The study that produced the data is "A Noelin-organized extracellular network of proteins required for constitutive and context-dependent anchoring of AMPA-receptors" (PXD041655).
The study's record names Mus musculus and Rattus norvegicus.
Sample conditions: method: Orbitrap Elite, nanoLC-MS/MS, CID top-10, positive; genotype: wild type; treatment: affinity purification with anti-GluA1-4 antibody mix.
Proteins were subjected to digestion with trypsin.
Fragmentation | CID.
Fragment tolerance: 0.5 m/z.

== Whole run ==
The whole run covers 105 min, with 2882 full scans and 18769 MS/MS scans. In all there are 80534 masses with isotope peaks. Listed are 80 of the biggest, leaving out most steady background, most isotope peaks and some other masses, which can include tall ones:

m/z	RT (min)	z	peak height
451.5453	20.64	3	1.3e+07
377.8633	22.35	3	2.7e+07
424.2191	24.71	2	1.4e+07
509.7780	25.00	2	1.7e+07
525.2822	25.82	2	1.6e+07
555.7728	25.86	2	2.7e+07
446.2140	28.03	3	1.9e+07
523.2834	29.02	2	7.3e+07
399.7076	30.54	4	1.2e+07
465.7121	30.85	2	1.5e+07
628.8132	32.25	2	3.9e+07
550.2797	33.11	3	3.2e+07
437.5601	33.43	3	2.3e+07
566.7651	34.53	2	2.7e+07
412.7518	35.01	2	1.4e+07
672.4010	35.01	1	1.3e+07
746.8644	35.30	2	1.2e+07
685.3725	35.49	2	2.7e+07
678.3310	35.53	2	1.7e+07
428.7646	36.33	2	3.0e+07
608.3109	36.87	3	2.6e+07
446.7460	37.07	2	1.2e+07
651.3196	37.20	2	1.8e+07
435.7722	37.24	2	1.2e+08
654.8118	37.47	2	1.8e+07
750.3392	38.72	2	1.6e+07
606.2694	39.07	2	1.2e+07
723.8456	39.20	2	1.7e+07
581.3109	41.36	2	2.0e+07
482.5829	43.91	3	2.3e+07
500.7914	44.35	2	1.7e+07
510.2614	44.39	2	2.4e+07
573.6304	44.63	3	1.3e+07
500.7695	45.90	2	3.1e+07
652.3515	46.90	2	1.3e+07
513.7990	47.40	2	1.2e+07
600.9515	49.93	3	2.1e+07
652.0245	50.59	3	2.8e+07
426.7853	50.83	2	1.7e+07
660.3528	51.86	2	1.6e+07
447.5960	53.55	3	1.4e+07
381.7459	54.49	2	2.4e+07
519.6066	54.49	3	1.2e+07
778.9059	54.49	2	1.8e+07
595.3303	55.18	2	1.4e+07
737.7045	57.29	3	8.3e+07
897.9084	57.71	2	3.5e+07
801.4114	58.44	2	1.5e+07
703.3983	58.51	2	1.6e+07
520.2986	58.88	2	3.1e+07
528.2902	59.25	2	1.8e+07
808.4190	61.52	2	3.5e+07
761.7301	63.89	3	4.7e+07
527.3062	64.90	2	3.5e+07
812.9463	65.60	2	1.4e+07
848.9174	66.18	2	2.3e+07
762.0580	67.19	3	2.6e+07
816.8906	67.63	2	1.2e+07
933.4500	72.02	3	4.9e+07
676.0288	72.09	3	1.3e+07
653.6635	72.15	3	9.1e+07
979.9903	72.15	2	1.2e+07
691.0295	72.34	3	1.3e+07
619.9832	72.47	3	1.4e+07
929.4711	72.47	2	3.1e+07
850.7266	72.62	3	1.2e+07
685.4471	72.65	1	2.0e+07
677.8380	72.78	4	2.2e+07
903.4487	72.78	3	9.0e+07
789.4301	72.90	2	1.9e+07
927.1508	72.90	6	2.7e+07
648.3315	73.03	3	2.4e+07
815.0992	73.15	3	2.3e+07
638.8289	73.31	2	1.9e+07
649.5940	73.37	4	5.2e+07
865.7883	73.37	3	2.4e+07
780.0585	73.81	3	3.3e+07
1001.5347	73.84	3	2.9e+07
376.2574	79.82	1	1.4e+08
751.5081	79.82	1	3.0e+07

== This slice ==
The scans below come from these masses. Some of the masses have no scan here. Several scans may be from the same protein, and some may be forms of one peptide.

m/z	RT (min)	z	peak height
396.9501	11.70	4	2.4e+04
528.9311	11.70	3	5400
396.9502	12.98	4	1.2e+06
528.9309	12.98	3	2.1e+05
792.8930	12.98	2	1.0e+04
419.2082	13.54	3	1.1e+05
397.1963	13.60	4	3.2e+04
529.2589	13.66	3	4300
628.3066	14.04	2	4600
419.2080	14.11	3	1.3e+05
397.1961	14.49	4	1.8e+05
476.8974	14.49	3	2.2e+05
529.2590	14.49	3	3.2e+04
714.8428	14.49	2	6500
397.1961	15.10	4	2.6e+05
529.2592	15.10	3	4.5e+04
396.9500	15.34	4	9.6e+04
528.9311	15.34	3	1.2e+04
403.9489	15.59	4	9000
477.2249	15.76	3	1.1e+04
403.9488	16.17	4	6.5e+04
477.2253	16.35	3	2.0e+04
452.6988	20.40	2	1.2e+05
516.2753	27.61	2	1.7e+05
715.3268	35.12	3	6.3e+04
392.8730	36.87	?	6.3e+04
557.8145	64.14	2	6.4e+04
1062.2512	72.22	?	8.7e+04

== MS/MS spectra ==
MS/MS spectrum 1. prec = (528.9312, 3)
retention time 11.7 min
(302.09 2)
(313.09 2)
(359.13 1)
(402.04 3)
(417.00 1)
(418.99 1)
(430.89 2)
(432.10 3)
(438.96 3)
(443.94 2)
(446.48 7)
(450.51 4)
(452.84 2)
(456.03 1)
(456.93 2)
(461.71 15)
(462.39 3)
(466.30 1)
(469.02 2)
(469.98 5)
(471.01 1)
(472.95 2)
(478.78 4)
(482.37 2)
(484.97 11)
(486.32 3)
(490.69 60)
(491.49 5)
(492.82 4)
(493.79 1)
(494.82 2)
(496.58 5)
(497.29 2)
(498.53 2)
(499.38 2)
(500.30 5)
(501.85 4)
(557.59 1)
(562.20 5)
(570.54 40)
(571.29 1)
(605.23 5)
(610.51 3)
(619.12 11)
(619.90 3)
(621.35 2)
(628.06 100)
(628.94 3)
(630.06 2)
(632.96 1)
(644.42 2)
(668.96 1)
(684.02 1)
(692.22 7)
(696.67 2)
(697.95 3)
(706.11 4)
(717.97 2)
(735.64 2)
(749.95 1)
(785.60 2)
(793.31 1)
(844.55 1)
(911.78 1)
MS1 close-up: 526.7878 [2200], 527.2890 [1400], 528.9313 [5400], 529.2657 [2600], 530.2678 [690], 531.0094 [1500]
Match: DSKDSLHANTANRR [confident]
Protein: Voltage-dependent calcium channel gamma-2 subunit (Cacng2, O88602)
What each peak is: 484.97: b9++ | 490.69: y13+++ | 570.54: y10++ | 628.06: y11++ or b12++

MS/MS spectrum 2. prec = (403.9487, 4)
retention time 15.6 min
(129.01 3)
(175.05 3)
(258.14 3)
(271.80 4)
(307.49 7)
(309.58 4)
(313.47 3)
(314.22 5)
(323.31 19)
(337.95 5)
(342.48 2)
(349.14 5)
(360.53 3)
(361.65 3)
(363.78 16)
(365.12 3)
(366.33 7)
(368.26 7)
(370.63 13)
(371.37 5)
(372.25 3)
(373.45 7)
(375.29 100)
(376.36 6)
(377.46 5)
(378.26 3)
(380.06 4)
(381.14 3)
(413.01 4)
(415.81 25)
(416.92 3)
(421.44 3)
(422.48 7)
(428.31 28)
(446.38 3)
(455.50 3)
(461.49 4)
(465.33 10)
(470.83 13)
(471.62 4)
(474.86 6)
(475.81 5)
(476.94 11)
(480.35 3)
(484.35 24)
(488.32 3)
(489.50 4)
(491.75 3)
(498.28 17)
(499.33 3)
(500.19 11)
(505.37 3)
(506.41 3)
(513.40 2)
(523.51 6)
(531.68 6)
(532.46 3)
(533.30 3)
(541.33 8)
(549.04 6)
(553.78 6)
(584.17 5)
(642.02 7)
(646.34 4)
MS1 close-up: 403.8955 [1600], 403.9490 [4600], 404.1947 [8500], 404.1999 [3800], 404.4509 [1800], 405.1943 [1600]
Match: no reliable match

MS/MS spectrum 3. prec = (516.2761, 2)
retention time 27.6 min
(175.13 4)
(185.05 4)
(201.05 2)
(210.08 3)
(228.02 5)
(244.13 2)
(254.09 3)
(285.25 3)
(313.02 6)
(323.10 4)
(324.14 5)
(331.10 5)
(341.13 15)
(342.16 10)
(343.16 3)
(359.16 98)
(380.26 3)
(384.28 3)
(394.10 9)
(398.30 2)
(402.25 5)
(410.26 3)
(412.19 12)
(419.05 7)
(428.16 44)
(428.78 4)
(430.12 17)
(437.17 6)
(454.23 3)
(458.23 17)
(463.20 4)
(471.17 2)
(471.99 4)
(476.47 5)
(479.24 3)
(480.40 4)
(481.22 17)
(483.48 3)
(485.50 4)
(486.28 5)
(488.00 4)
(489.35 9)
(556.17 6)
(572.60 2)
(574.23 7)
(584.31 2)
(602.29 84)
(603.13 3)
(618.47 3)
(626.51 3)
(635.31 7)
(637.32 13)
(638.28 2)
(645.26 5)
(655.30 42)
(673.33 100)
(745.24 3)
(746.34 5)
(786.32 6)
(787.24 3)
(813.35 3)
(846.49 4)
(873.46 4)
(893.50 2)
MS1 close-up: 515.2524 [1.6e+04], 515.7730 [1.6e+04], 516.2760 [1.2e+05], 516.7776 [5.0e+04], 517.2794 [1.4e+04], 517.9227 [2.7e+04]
Match: NEDVKSALR [possible]
Protein: Olfactory receptor (Or4k1, Q7TRM6), if the peptide is right
What each peak is: 175.13: y1+ | 244.13: b2+ | 331.10: a3+ | 341.13: b3-H2O+ or y3-H2O+ | 359.16: y3+ or b3+ | 430.12: a4+ | 458.23: b4+ | 655.30: b6-H2O+ | 673.33: y6+ or b6+

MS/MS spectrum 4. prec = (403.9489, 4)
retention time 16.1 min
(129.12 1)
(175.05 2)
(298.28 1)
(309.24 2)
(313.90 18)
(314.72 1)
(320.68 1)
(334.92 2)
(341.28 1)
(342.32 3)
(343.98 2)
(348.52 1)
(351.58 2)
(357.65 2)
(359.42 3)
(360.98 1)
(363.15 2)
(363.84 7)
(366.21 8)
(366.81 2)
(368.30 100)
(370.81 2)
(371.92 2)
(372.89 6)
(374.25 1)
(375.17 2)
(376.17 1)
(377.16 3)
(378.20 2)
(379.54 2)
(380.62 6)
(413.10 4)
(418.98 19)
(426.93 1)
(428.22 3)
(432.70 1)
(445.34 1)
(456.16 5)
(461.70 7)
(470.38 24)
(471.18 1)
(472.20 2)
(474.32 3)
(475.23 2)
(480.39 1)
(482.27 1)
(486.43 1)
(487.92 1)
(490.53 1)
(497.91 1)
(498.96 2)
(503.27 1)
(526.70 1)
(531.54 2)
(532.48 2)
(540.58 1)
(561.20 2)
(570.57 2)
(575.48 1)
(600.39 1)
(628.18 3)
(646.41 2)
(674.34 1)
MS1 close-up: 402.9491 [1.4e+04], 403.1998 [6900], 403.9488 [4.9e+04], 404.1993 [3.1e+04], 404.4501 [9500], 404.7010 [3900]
Match: (fo)-DSKDSLHANTANRR [likely] / DS(fo)KDSLHANTANRR [unlikely]
The peaks do not settle the modification site.
Protein: Voltage-dependent calcium channel gamma-2 subunit (Cacng2, O88602)
What each peak is, taking the likeliest candidate: 313.90: y8+++ | 342.32: b3-NH3+ | 359.42: b3+ | 418.98: y11+++ | 470.38: y8++ | 474.32: b4+ | 561.20: b5+ | 628.18: y11++

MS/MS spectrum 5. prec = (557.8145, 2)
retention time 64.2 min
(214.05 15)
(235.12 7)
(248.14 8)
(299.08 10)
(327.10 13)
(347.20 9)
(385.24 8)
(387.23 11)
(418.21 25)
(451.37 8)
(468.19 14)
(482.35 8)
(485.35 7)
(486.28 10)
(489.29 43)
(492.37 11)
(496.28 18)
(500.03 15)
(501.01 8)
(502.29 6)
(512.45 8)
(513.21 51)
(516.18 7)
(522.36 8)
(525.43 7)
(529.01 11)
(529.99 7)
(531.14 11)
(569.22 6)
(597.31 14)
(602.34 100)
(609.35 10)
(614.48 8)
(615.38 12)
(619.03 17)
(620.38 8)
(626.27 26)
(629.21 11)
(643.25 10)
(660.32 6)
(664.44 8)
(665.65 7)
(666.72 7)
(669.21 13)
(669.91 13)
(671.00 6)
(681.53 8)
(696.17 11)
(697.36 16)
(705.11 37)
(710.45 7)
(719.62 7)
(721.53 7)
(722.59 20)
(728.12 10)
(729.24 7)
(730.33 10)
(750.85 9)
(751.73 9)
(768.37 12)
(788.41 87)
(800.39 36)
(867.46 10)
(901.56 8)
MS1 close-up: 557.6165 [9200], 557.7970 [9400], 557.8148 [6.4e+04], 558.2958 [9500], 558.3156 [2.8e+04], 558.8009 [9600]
Match: (fo)-SFHILAVATK [possible] / S(fo)FHILAVATK [possible]
The peaks do not settle the modification site.
Protein: Nucleoporin SEH1 (Seh1l, Q8R2U0)
What each peak is, taking the likeliest candidate: 235.12: a2+ | 248.14: y2+ | 418.21: y4+ | 489.29: y5+ | 513.21: b4+ | 602.34: y6+ | 626.27: b5+ | 697.36: b6+ | 768.37: a7+ | 867.46: b8+

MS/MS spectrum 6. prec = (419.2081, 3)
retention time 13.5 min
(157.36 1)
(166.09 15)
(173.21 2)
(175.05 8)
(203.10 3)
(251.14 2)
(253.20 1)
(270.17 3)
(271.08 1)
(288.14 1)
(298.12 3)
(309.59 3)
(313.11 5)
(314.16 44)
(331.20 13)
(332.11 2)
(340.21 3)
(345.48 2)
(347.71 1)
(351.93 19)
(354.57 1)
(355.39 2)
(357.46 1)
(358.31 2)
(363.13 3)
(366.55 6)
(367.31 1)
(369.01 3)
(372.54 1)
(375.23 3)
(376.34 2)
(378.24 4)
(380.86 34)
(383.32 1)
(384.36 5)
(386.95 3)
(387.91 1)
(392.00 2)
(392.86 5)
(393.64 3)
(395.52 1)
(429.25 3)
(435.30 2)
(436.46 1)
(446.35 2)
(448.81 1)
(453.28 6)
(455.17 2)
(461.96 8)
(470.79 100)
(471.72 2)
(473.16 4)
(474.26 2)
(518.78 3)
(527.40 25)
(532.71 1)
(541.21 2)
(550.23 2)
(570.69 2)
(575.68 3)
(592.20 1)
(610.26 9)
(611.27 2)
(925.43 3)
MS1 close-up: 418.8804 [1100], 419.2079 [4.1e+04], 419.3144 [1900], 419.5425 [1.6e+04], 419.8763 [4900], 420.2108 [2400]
Match: DSLHANTAN(deam)RR [confident]
Protein: Voltage-dependent calcium channel gamma-2 subunit (Cacng2, O88602)
What each peak is: 166.09: y2++ | 203.10: b2+ | 298.12: b3-H2O+ | 309.59: y5++ | 314.16: y8+++ or y2-NH3+ | 331.20: y2+ | 351.93: y9+++ | 380.86: y10+++ | 429.25: y3-NH3+ | 435.30: b4-H2O+ | 453.28: b4+ | 461.96: y8-H2O++ | 470.79: y8++ | 527.40: y9++ | 541.21: b10++ | 610.26: a6+ | 925.43: b9+

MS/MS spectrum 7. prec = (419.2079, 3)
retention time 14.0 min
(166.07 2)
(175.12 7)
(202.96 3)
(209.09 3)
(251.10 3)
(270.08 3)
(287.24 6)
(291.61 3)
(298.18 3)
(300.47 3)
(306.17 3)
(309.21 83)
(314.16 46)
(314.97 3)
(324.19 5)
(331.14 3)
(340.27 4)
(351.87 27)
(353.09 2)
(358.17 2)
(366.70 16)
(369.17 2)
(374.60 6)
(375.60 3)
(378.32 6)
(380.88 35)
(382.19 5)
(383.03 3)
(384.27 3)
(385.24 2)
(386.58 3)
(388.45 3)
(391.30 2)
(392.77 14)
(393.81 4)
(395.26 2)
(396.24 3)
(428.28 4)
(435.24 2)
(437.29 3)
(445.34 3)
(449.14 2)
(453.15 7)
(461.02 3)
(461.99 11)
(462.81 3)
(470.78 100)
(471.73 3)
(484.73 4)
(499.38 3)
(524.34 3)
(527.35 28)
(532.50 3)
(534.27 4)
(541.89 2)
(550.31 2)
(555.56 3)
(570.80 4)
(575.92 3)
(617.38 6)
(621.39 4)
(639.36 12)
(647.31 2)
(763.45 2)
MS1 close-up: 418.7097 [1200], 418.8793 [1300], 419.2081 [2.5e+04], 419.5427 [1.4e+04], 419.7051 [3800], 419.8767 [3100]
The same precursor as scan 6. A modification may sit on another residue here, which would move the fragments between the two sites. Recurring here: scan 6's b4+, y2+, y5++, y8++, y9++, y9+++ and y10+++.
Match: DSLHAN(deam)TANRR [confident]
Protein: Voltage-dependent calcium channel gamma-2 subunit (Cacng2, O88602)
What each peak is: 309.21: y5++ | 314.16: y8+++ or y2-NH3+ | 331.14: y2+ | 351.87: y9+++ | 366.70: y6++ | 380.88: y10+++ | 445.34: y3+ | 453.15: b4+ | 461.99: y8-H2O++ | 470.78: y8++ | 524.34: b5+ | 527.35: y9++ | 617.38: y5+ | 639.36: b6+

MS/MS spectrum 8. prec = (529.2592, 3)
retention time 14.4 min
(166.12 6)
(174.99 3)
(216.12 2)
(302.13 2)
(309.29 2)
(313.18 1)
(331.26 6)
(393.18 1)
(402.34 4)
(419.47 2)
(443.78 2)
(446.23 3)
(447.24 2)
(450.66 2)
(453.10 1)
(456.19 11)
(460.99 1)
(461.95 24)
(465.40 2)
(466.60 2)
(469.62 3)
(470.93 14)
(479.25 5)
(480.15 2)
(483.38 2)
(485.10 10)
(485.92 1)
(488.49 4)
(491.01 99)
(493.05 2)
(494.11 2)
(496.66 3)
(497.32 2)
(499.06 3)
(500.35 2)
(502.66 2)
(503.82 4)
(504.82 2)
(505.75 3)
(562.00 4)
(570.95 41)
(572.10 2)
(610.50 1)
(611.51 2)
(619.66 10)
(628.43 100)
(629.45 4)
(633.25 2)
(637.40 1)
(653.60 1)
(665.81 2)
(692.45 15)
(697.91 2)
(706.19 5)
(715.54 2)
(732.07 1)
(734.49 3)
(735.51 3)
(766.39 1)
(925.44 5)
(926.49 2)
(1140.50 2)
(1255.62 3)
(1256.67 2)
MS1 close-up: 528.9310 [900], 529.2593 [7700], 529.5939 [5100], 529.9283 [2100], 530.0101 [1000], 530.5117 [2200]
Against scan 6, the neutral mass is about 330.15 Da heavier. The peaks in common include that scan's y8++. Moved by the same mass, divided by the ion's charge: that scan's y9++ to 692.45 (y12++ here), y10+++ to 491.01 (y13+++ here).
Match: DSKDSLHANTAN(deam)RR [probable] / DSKDSLHAN(deam)TANRR [unlikely]
The peaks do not settle the modification site.
Protein: Voltage-dependent calcium channel gamma-2 subunit (Cacng2, O88602)
What each peak is, taking the likeliest candidate: 402.34: y7++ | 456.19: y12-H2O+++ | 461.95: y8-H2O++ or y12+++ | 470.93: y8++ | 485.10: b9++ or y13-H2O+++ | 491.01: y13+++ | 500.35: y4-NH3+ | 570.95: y10++ or b11++ | 628.43: b12++ or y11++ | 692.45: y12++

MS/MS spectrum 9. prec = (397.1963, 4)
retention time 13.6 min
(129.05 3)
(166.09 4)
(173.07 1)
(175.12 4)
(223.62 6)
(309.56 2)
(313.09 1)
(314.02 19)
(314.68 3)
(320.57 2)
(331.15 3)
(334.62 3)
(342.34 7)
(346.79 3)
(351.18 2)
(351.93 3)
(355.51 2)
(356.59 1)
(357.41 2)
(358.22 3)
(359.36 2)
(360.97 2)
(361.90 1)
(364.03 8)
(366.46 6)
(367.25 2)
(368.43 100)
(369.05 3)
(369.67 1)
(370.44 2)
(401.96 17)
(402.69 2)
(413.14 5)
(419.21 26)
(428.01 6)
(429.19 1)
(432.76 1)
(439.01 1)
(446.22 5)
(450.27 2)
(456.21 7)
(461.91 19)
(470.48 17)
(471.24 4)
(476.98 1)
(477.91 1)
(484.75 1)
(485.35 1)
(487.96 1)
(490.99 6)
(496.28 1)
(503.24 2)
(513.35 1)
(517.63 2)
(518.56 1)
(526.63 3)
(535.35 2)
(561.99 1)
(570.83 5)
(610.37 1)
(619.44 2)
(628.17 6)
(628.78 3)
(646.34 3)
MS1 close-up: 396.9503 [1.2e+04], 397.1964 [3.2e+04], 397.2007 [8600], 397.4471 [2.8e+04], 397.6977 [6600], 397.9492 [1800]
Match: DSKDSLHANTAN(deam)RR [probable]
Protein: Voltage-dependent calcium channel gamma-2 subunit (Cacng2, O88602)
What each peak is: 401.96: y7++ | 461.91: y8-H2O++ or y12+++ | 646.34: b6+

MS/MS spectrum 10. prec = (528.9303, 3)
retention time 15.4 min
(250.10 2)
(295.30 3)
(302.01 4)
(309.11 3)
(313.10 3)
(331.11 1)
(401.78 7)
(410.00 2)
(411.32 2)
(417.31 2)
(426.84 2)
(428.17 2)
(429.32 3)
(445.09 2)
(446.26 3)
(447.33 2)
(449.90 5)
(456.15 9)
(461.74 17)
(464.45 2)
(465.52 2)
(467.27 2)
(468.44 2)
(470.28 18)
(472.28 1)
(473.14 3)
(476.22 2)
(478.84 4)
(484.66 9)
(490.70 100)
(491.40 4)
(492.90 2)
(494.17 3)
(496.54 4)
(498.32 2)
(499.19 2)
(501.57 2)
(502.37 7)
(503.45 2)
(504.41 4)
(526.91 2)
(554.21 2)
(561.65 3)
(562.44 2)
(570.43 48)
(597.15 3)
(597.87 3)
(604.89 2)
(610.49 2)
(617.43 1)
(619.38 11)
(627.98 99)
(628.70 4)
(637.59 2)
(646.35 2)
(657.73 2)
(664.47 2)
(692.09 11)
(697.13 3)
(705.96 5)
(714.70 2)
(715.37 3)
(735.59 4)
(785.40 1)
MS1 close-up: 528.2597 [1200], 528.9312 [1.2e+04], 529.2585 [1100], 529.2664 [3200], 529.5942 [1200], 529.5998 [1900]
The same precursor as scan 1, but 4 min later. The peaks in common include that scan's b9++, y10++ and y13+++.
Match: DSKDSLHANTANRR [confident]
Protein: Voltage-dependent calcium channel gamma-2 subunit (Cacng2, O88602)
What each peak is: 401.78: y7++ | 446.26: b4+ | 470.28: y8++ | 484.66: b9++ | 490.70: y13+++ | 570.43: y10++ | 627.98: y11++ or b12++ | 692.09: y12++ | 705.96: b13++ | 735.59: y13++

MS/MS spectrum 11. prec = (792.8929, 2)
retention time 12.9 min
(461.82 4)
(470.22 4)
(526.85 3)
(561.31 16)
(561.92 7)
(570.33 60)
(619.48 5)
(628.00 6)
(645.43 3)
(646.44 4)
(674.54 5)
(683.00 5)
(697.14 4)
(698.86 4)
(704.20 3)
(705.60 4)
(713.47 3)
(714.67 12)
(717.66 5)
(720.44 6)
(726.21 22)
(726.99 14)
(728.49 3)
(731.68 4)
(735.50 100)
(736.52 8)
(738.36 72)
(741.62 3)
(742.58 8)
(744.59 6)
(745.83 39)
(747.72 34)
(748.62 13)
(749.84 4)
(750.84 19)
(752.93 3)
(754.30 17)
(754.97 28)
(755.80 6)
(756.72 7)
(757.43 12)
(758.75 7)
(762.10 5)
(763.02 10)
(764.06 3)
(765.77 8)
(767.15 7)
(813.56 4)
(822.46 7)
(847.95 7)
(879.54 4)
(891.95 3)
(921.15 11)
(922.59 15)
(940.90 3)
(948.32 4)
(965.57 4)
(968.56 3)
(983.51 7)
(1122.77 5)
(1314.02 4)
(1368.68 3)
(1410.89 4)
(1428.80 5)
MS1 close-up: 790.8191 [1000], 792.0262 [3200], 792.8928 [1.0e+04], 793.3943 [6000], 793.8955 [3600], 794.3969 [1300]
Match: DSKDSLHANTANRR [confident]
Protein: Voltage-dependent calcium channel gamma-2 subunit (Cacng2, O88602)
What each peak is: 561.31: y10-H2O++ | 570.33: y10++ | 646.44: b6+ | 713.47: y6-H2O+ | 735.50: y13++ | 922.59: y8-NH3+ | 968.56: b9+

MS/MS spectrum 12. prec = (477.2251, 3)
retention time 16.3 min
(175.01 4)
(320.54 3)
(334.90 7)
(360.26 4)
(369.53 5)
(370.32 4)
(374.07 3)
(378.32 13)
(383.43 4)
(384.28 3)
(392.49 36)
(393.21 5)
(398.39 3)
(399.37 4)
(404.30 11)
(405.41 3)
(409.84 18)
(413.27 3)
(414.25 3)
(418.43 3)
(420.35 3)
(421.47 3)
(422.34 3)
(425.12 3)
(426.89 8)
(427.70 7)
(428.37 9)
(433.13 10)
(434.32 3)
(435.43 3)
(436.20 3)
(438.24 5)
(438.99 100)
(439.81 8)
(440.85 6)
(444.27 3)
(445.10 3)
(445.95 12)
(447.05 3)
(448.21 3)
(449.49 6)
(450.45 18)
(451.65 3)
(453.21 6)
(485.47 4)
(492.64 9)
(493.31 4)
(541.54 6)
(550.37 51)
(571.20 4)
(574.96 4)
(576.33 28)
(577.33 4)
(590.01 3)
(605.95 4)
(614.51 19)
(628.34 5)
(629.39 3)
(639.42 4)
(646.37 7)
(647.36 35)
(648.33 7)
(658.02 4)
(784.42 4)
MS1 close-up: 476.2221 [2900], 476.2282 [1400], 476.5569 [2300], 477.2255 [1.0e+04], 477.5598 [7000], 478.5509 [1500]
Against scan 10, the neutral mass is about 155.12 Da lighter. Moved by the same mass, divided by the ion's charge: scan 10's y10++ to 492.64 (y9++ here), y12++ to 614.51 (y11++ here), y13+++ to 438.99 (y12+++ here).
Match: DSKDSLHAN(deam)TANR [likely] / DSKDSLHANTAN(deam)R [unlikely]
The peaks do not settle the modification site.
Protein: Voltage-dependent calcium channel gamma-2 subunit (Cacng2, O88602)
What each peak is, taking the likeliest candidate: 360.26: y3+ | 392.49: b7++ | 404.30: y11-H2O+++ or y11-NH3+++ | 433.13: y12-H2O+++ | 438.99: y12+++ | 492.64: y9++ | 550.37: y10++ | 576.33: y5+ | 577.33: y5+ isotope | 614.51: y11++ | 646.37: b6+ | 647.36: y6+ | 648.33: y6+ isotope | 784.42: y7+

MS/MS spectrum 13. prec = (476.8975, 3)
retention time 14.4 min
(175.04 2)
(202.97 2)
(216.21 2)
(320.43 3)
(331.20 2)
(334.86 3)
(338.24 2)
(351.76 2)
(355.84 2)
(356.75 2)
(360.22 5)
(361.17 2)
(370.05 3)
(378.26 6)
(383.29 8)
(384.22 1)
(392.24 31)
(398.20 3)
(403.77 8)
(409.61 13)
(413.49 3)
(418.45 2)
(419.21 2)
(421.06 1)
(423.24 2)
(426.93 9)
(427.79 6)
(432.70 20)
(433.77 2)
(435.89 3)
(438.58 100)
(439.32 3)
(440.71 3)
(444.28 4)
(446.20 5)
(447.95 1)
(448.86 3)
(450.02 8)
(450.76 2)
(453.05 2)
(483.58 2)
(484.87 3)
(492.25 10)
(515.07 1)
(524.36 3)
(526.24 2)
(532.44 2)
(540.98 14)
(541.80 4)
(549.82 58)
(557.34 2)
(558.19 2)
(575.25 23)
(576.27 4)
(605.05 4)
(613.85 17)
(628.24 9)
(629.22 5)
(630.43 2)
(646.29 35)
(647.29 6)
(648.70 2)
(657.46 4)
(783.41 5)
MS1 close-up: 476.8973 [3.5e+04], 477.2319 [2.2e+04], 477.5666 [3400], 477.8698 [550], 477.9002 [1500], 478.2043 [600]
Compared with scan 10, this peptide measures about 156.10 Da lighter. Shared peaks include scan 10's b4+ and b9++. Shifted by that mass, divided by the ion's charge: that scan's y10++ to 492.25 (y9++ here), y12++ to 613.85 (y11++ here), y13++ to 657.46 (y12++ here), y13+++ to 438.58 (y12+++ here).
Match: DSKDSLHANTANR [confident]
Protein: Voltage-dependent calcium channel gamma-2 subunit (Cacng2, O88602)
What each peak is: 360.22: y3+ | 383.29: b7-H2O++ or y7-H2O++ | 392.24: y7++ or b7++ | 409.61: y11+++ | 438.58: y12+++ | 446.20: b4+ | 448.86: y8++ | 484.87: b9++ | 492.25: y9++ | 540.98: y10-H2O++ | 549.82: y10++ | 575.25: y5+ | 576.27: y5+ isotope | 613.85: y11++ | 646.29: y6+ or b6+ | 657.46: y12++

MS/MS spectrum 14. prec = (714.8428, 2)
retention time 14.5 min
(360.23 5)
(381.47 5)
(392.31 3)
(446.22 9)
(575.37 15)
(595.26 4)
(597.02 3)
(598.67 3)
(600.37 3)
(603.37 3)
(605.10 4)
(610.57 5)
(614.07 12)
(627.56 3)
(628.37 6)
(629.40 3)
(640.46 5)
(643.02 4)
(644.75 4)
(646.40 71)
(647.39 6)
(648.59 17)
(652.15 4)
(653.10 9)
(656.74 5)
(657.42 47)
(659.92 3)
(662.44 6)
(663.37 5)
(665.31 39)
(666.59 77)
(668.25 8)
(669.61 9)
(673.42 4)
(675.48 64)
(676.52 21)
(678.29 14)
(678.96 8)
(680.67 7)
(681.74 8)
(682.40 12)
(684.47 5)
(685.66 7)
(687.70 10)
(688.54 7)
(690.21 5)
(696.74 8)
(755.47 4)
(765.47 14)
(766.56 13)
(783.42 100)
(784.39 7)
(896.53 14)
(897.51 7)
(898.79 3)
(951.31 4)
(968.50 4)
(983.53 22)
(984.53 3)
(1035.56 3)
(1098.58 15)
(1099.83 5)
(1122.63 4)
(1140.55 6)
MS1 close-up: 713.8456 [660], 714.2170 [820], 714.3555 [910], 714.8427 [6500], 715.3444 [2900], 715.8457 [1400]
Same neutral mass as scan 13, in a different charge state and at about the same time. The peaks in common include scan 13's b4+, y3+, y5+, y11++ and y12++.
Match: DSKDSLHANTANR [confident]
Protein: Voltage-dependent calcium channel gamma-2 subunit (Cacng2, O88602)
What each peak is: 360.23: y3+ | 446.22: b4+ | 575.37: y5+ | 614.07: y11++ | 646.40: y6+ | 647.39: y6+ isotope | 648.59: y12-H2O++ | 657.42: y12++ | 755.47: a7+ | 765.47: y7-H2O+ or b7-H2O+ | 783.42: y7+ | 784.39: y7+ isotope | 896.53: y8+ | 897.51: y8+ isotope | 968.50: b9+ | 983.53: y9+ | 984.53: y9+ isotope | 1098.58: y10+ | 1122.63: b11-H2O+ | 1140.55: b11+

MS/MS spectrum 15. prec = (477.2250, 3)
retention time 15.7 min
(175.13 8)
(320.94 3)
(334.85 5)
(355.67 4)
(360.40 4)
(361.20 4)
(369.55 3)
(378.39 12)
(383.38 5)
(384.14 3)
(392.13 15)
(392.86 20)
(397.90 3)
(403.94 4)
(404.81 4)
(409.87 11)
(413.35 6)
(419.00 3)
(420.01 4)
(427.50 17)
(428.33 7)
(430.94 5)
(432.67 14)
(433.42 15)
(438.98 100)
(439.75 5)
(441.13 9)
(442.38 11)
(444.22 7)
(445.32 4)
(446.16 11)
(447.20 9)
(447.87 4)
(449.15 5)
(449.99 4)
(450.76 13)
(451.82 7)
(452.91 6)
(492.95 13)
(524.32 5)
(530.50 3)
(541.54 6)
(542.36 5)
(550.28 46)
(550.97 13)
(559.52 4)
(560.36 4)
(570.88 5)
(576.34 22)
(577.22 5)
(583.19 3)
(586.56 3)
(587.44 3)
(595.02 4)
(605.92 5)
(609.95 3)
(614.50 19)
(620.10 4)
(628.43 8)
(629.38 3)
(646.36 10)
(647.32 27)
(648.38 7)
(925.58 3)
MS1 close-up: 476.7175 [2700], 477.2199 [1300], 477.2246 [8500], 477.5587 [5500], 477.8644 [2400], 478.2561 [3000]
Against scan 13, the neutral mass is about 0.98 Da heavier. The peaks in common include scan 13's b4+, y10++, y11+++ and y12+++.
Match: DSKDSLHANTAN(deam)R [probable]
Protein: Voltage-dependent calcium channel gamma-2 subunit (Cacng2, O88602)
What each peak is: 392.13: b7++ | 392.86: y7++ | 409.87: y11+++ | 438.98: y12+++ | 444.22: y4-H2O+ | 446.16: b4+ | 492.95: y9++ | 550.28: y10++ | 570.88: b11++ | 576.34: y5+ | 577.22: y5+ isotope | 614.50: y11++ | 646.36: b6+ | 647.32: y6+ | 648.38: y6+ isotope

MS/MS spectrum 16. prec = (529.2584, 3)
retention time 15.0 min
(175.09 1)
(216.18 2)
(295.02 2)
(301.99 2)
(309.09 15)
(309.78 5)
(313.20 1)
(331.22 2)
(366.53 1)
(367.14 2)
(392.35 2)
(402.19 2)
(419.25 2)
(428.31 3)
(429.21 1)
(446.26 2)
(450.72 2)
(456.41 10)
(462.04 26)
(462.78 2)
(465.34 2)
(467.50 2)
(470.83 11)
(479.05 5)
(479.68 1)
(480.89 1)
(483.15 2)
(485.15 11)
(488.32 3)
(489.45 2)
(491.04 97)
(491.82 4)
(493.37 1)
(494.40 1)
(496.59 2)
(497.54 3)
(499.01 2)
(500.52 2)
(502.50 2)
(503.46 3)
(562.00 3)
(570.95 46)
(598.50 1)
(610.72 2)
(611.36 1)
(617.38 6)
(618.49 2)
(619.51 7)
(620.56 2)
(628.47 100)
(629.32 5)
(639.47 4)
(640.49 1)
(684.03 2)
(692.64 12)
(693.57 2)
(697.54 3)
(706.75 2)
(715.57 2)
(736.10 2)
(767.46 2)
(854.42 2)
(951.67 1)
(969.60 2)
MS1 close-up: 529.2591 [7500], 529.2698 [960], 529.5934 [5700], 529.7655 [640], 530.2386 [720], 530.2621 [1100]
The same precursor as scan 8. A modification may sit on another residue here, which would move the fragments between the two sites. Shared peaks include scan 8's y7++, y8++, y12++ and y13+++.
Match: DSKDSLHAN(deam)TANRR [probable]
Protein: Voltage-dependent calcium channel gamma-2 subunit (Cacng2, O88602)
What each peak is: 309.09: y5++ | 402.19: y7++ | 462.04: y12+++ or y8-H2O++ | 470.83: y8++ | 485.15: b9++ or y13-H2O+++ | 491.04: y13+++ | 570.95: y10++ | 617.38: y5+ | 618.49: y5+ isotope | 628.47: y11++ or b12++ | 692.64: y12++ | 854.42: b8+ | 969.60: b9+

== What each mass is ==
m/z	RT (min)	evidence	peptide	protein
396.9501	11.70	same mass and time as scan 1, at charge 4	DSKDSLHANTANRR	Cacng2
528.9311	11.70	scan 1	DSKDSLHANTANRR	Cacng2
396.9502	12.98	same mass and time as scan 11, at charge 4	DSKDSLHANTANRR	Cacng2
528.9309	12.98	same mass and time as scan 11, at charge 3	DSKDSLHANTANRR	Cacng2
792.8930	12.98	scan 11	DSKDSLHANTANRR	Cacng2
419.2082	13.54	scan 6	DSLHANTAN(deam)RR	Cacng2
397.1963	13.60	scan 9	DSKDSLHANTAN(deam)RR	Cacng2
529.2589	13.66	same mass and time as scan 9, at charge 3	DSKDSLHANTAN(deam)RR	Cacng2
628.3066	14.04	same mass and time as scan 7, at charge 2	DSLHAN(deam)TANRR	Cacng2
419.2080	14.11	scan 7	DSLHAN(deam)TANRR	Cacng2
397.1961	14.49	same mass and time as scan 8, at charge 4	DSKDSLHANTAN(deam)RR (site uncertain)	Cacng2
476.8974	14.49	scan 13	DSKDSLHANTANR	Cacng2
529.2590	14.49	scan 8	DSKDSLHANTAN(deam)RR (site uncertain)	Cacng2
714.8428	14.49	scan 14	DSKDSLHANTANR	Cacng2
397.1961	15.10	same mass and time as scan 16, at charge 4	DSKDSLHAN(deam)TANRR	Cacng2
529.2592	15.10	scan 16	DSKDSLHAN(deam)TANRR	Cacng2
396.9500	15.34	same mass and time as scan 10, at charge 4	DSKDSLHANTANRR	Cacng2
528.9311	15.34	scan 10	DSKDSLHANTANRR	Cacng2
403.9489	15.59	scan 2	unlabelled	-
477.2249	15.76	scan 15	DSKDSLHANTAN(deam)R	Cacng2
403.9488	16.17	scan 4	(fo)-DSKDSLHANTANRR (site uncertain)	Cacng2
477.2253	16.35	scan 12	DSKDSLHAN(deam)TANR (site uncertain)	Cacng2
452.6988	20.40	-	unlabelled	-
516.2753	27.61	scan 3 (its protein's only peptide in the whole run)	NEDVKSALR (only a guess)	Or4k1, if the peptide is right (rests on one peptide)
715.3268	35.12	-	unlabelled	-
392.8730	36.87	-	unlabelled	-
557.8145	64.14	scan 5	(fo)-SFHILAVATK (site uncertain)	Seh1l
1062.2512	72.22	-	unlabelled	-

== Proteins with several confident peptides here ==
- Scans 1, 4, 6, 7, 8, 9, 10, 11, 12, 13, 14, 15 and 16: 3 peptides of Voltage-dependent calcium channel gamma-2 subunit (Cacng2, O88602). These scans cover residues 306-319 of its 323 residues.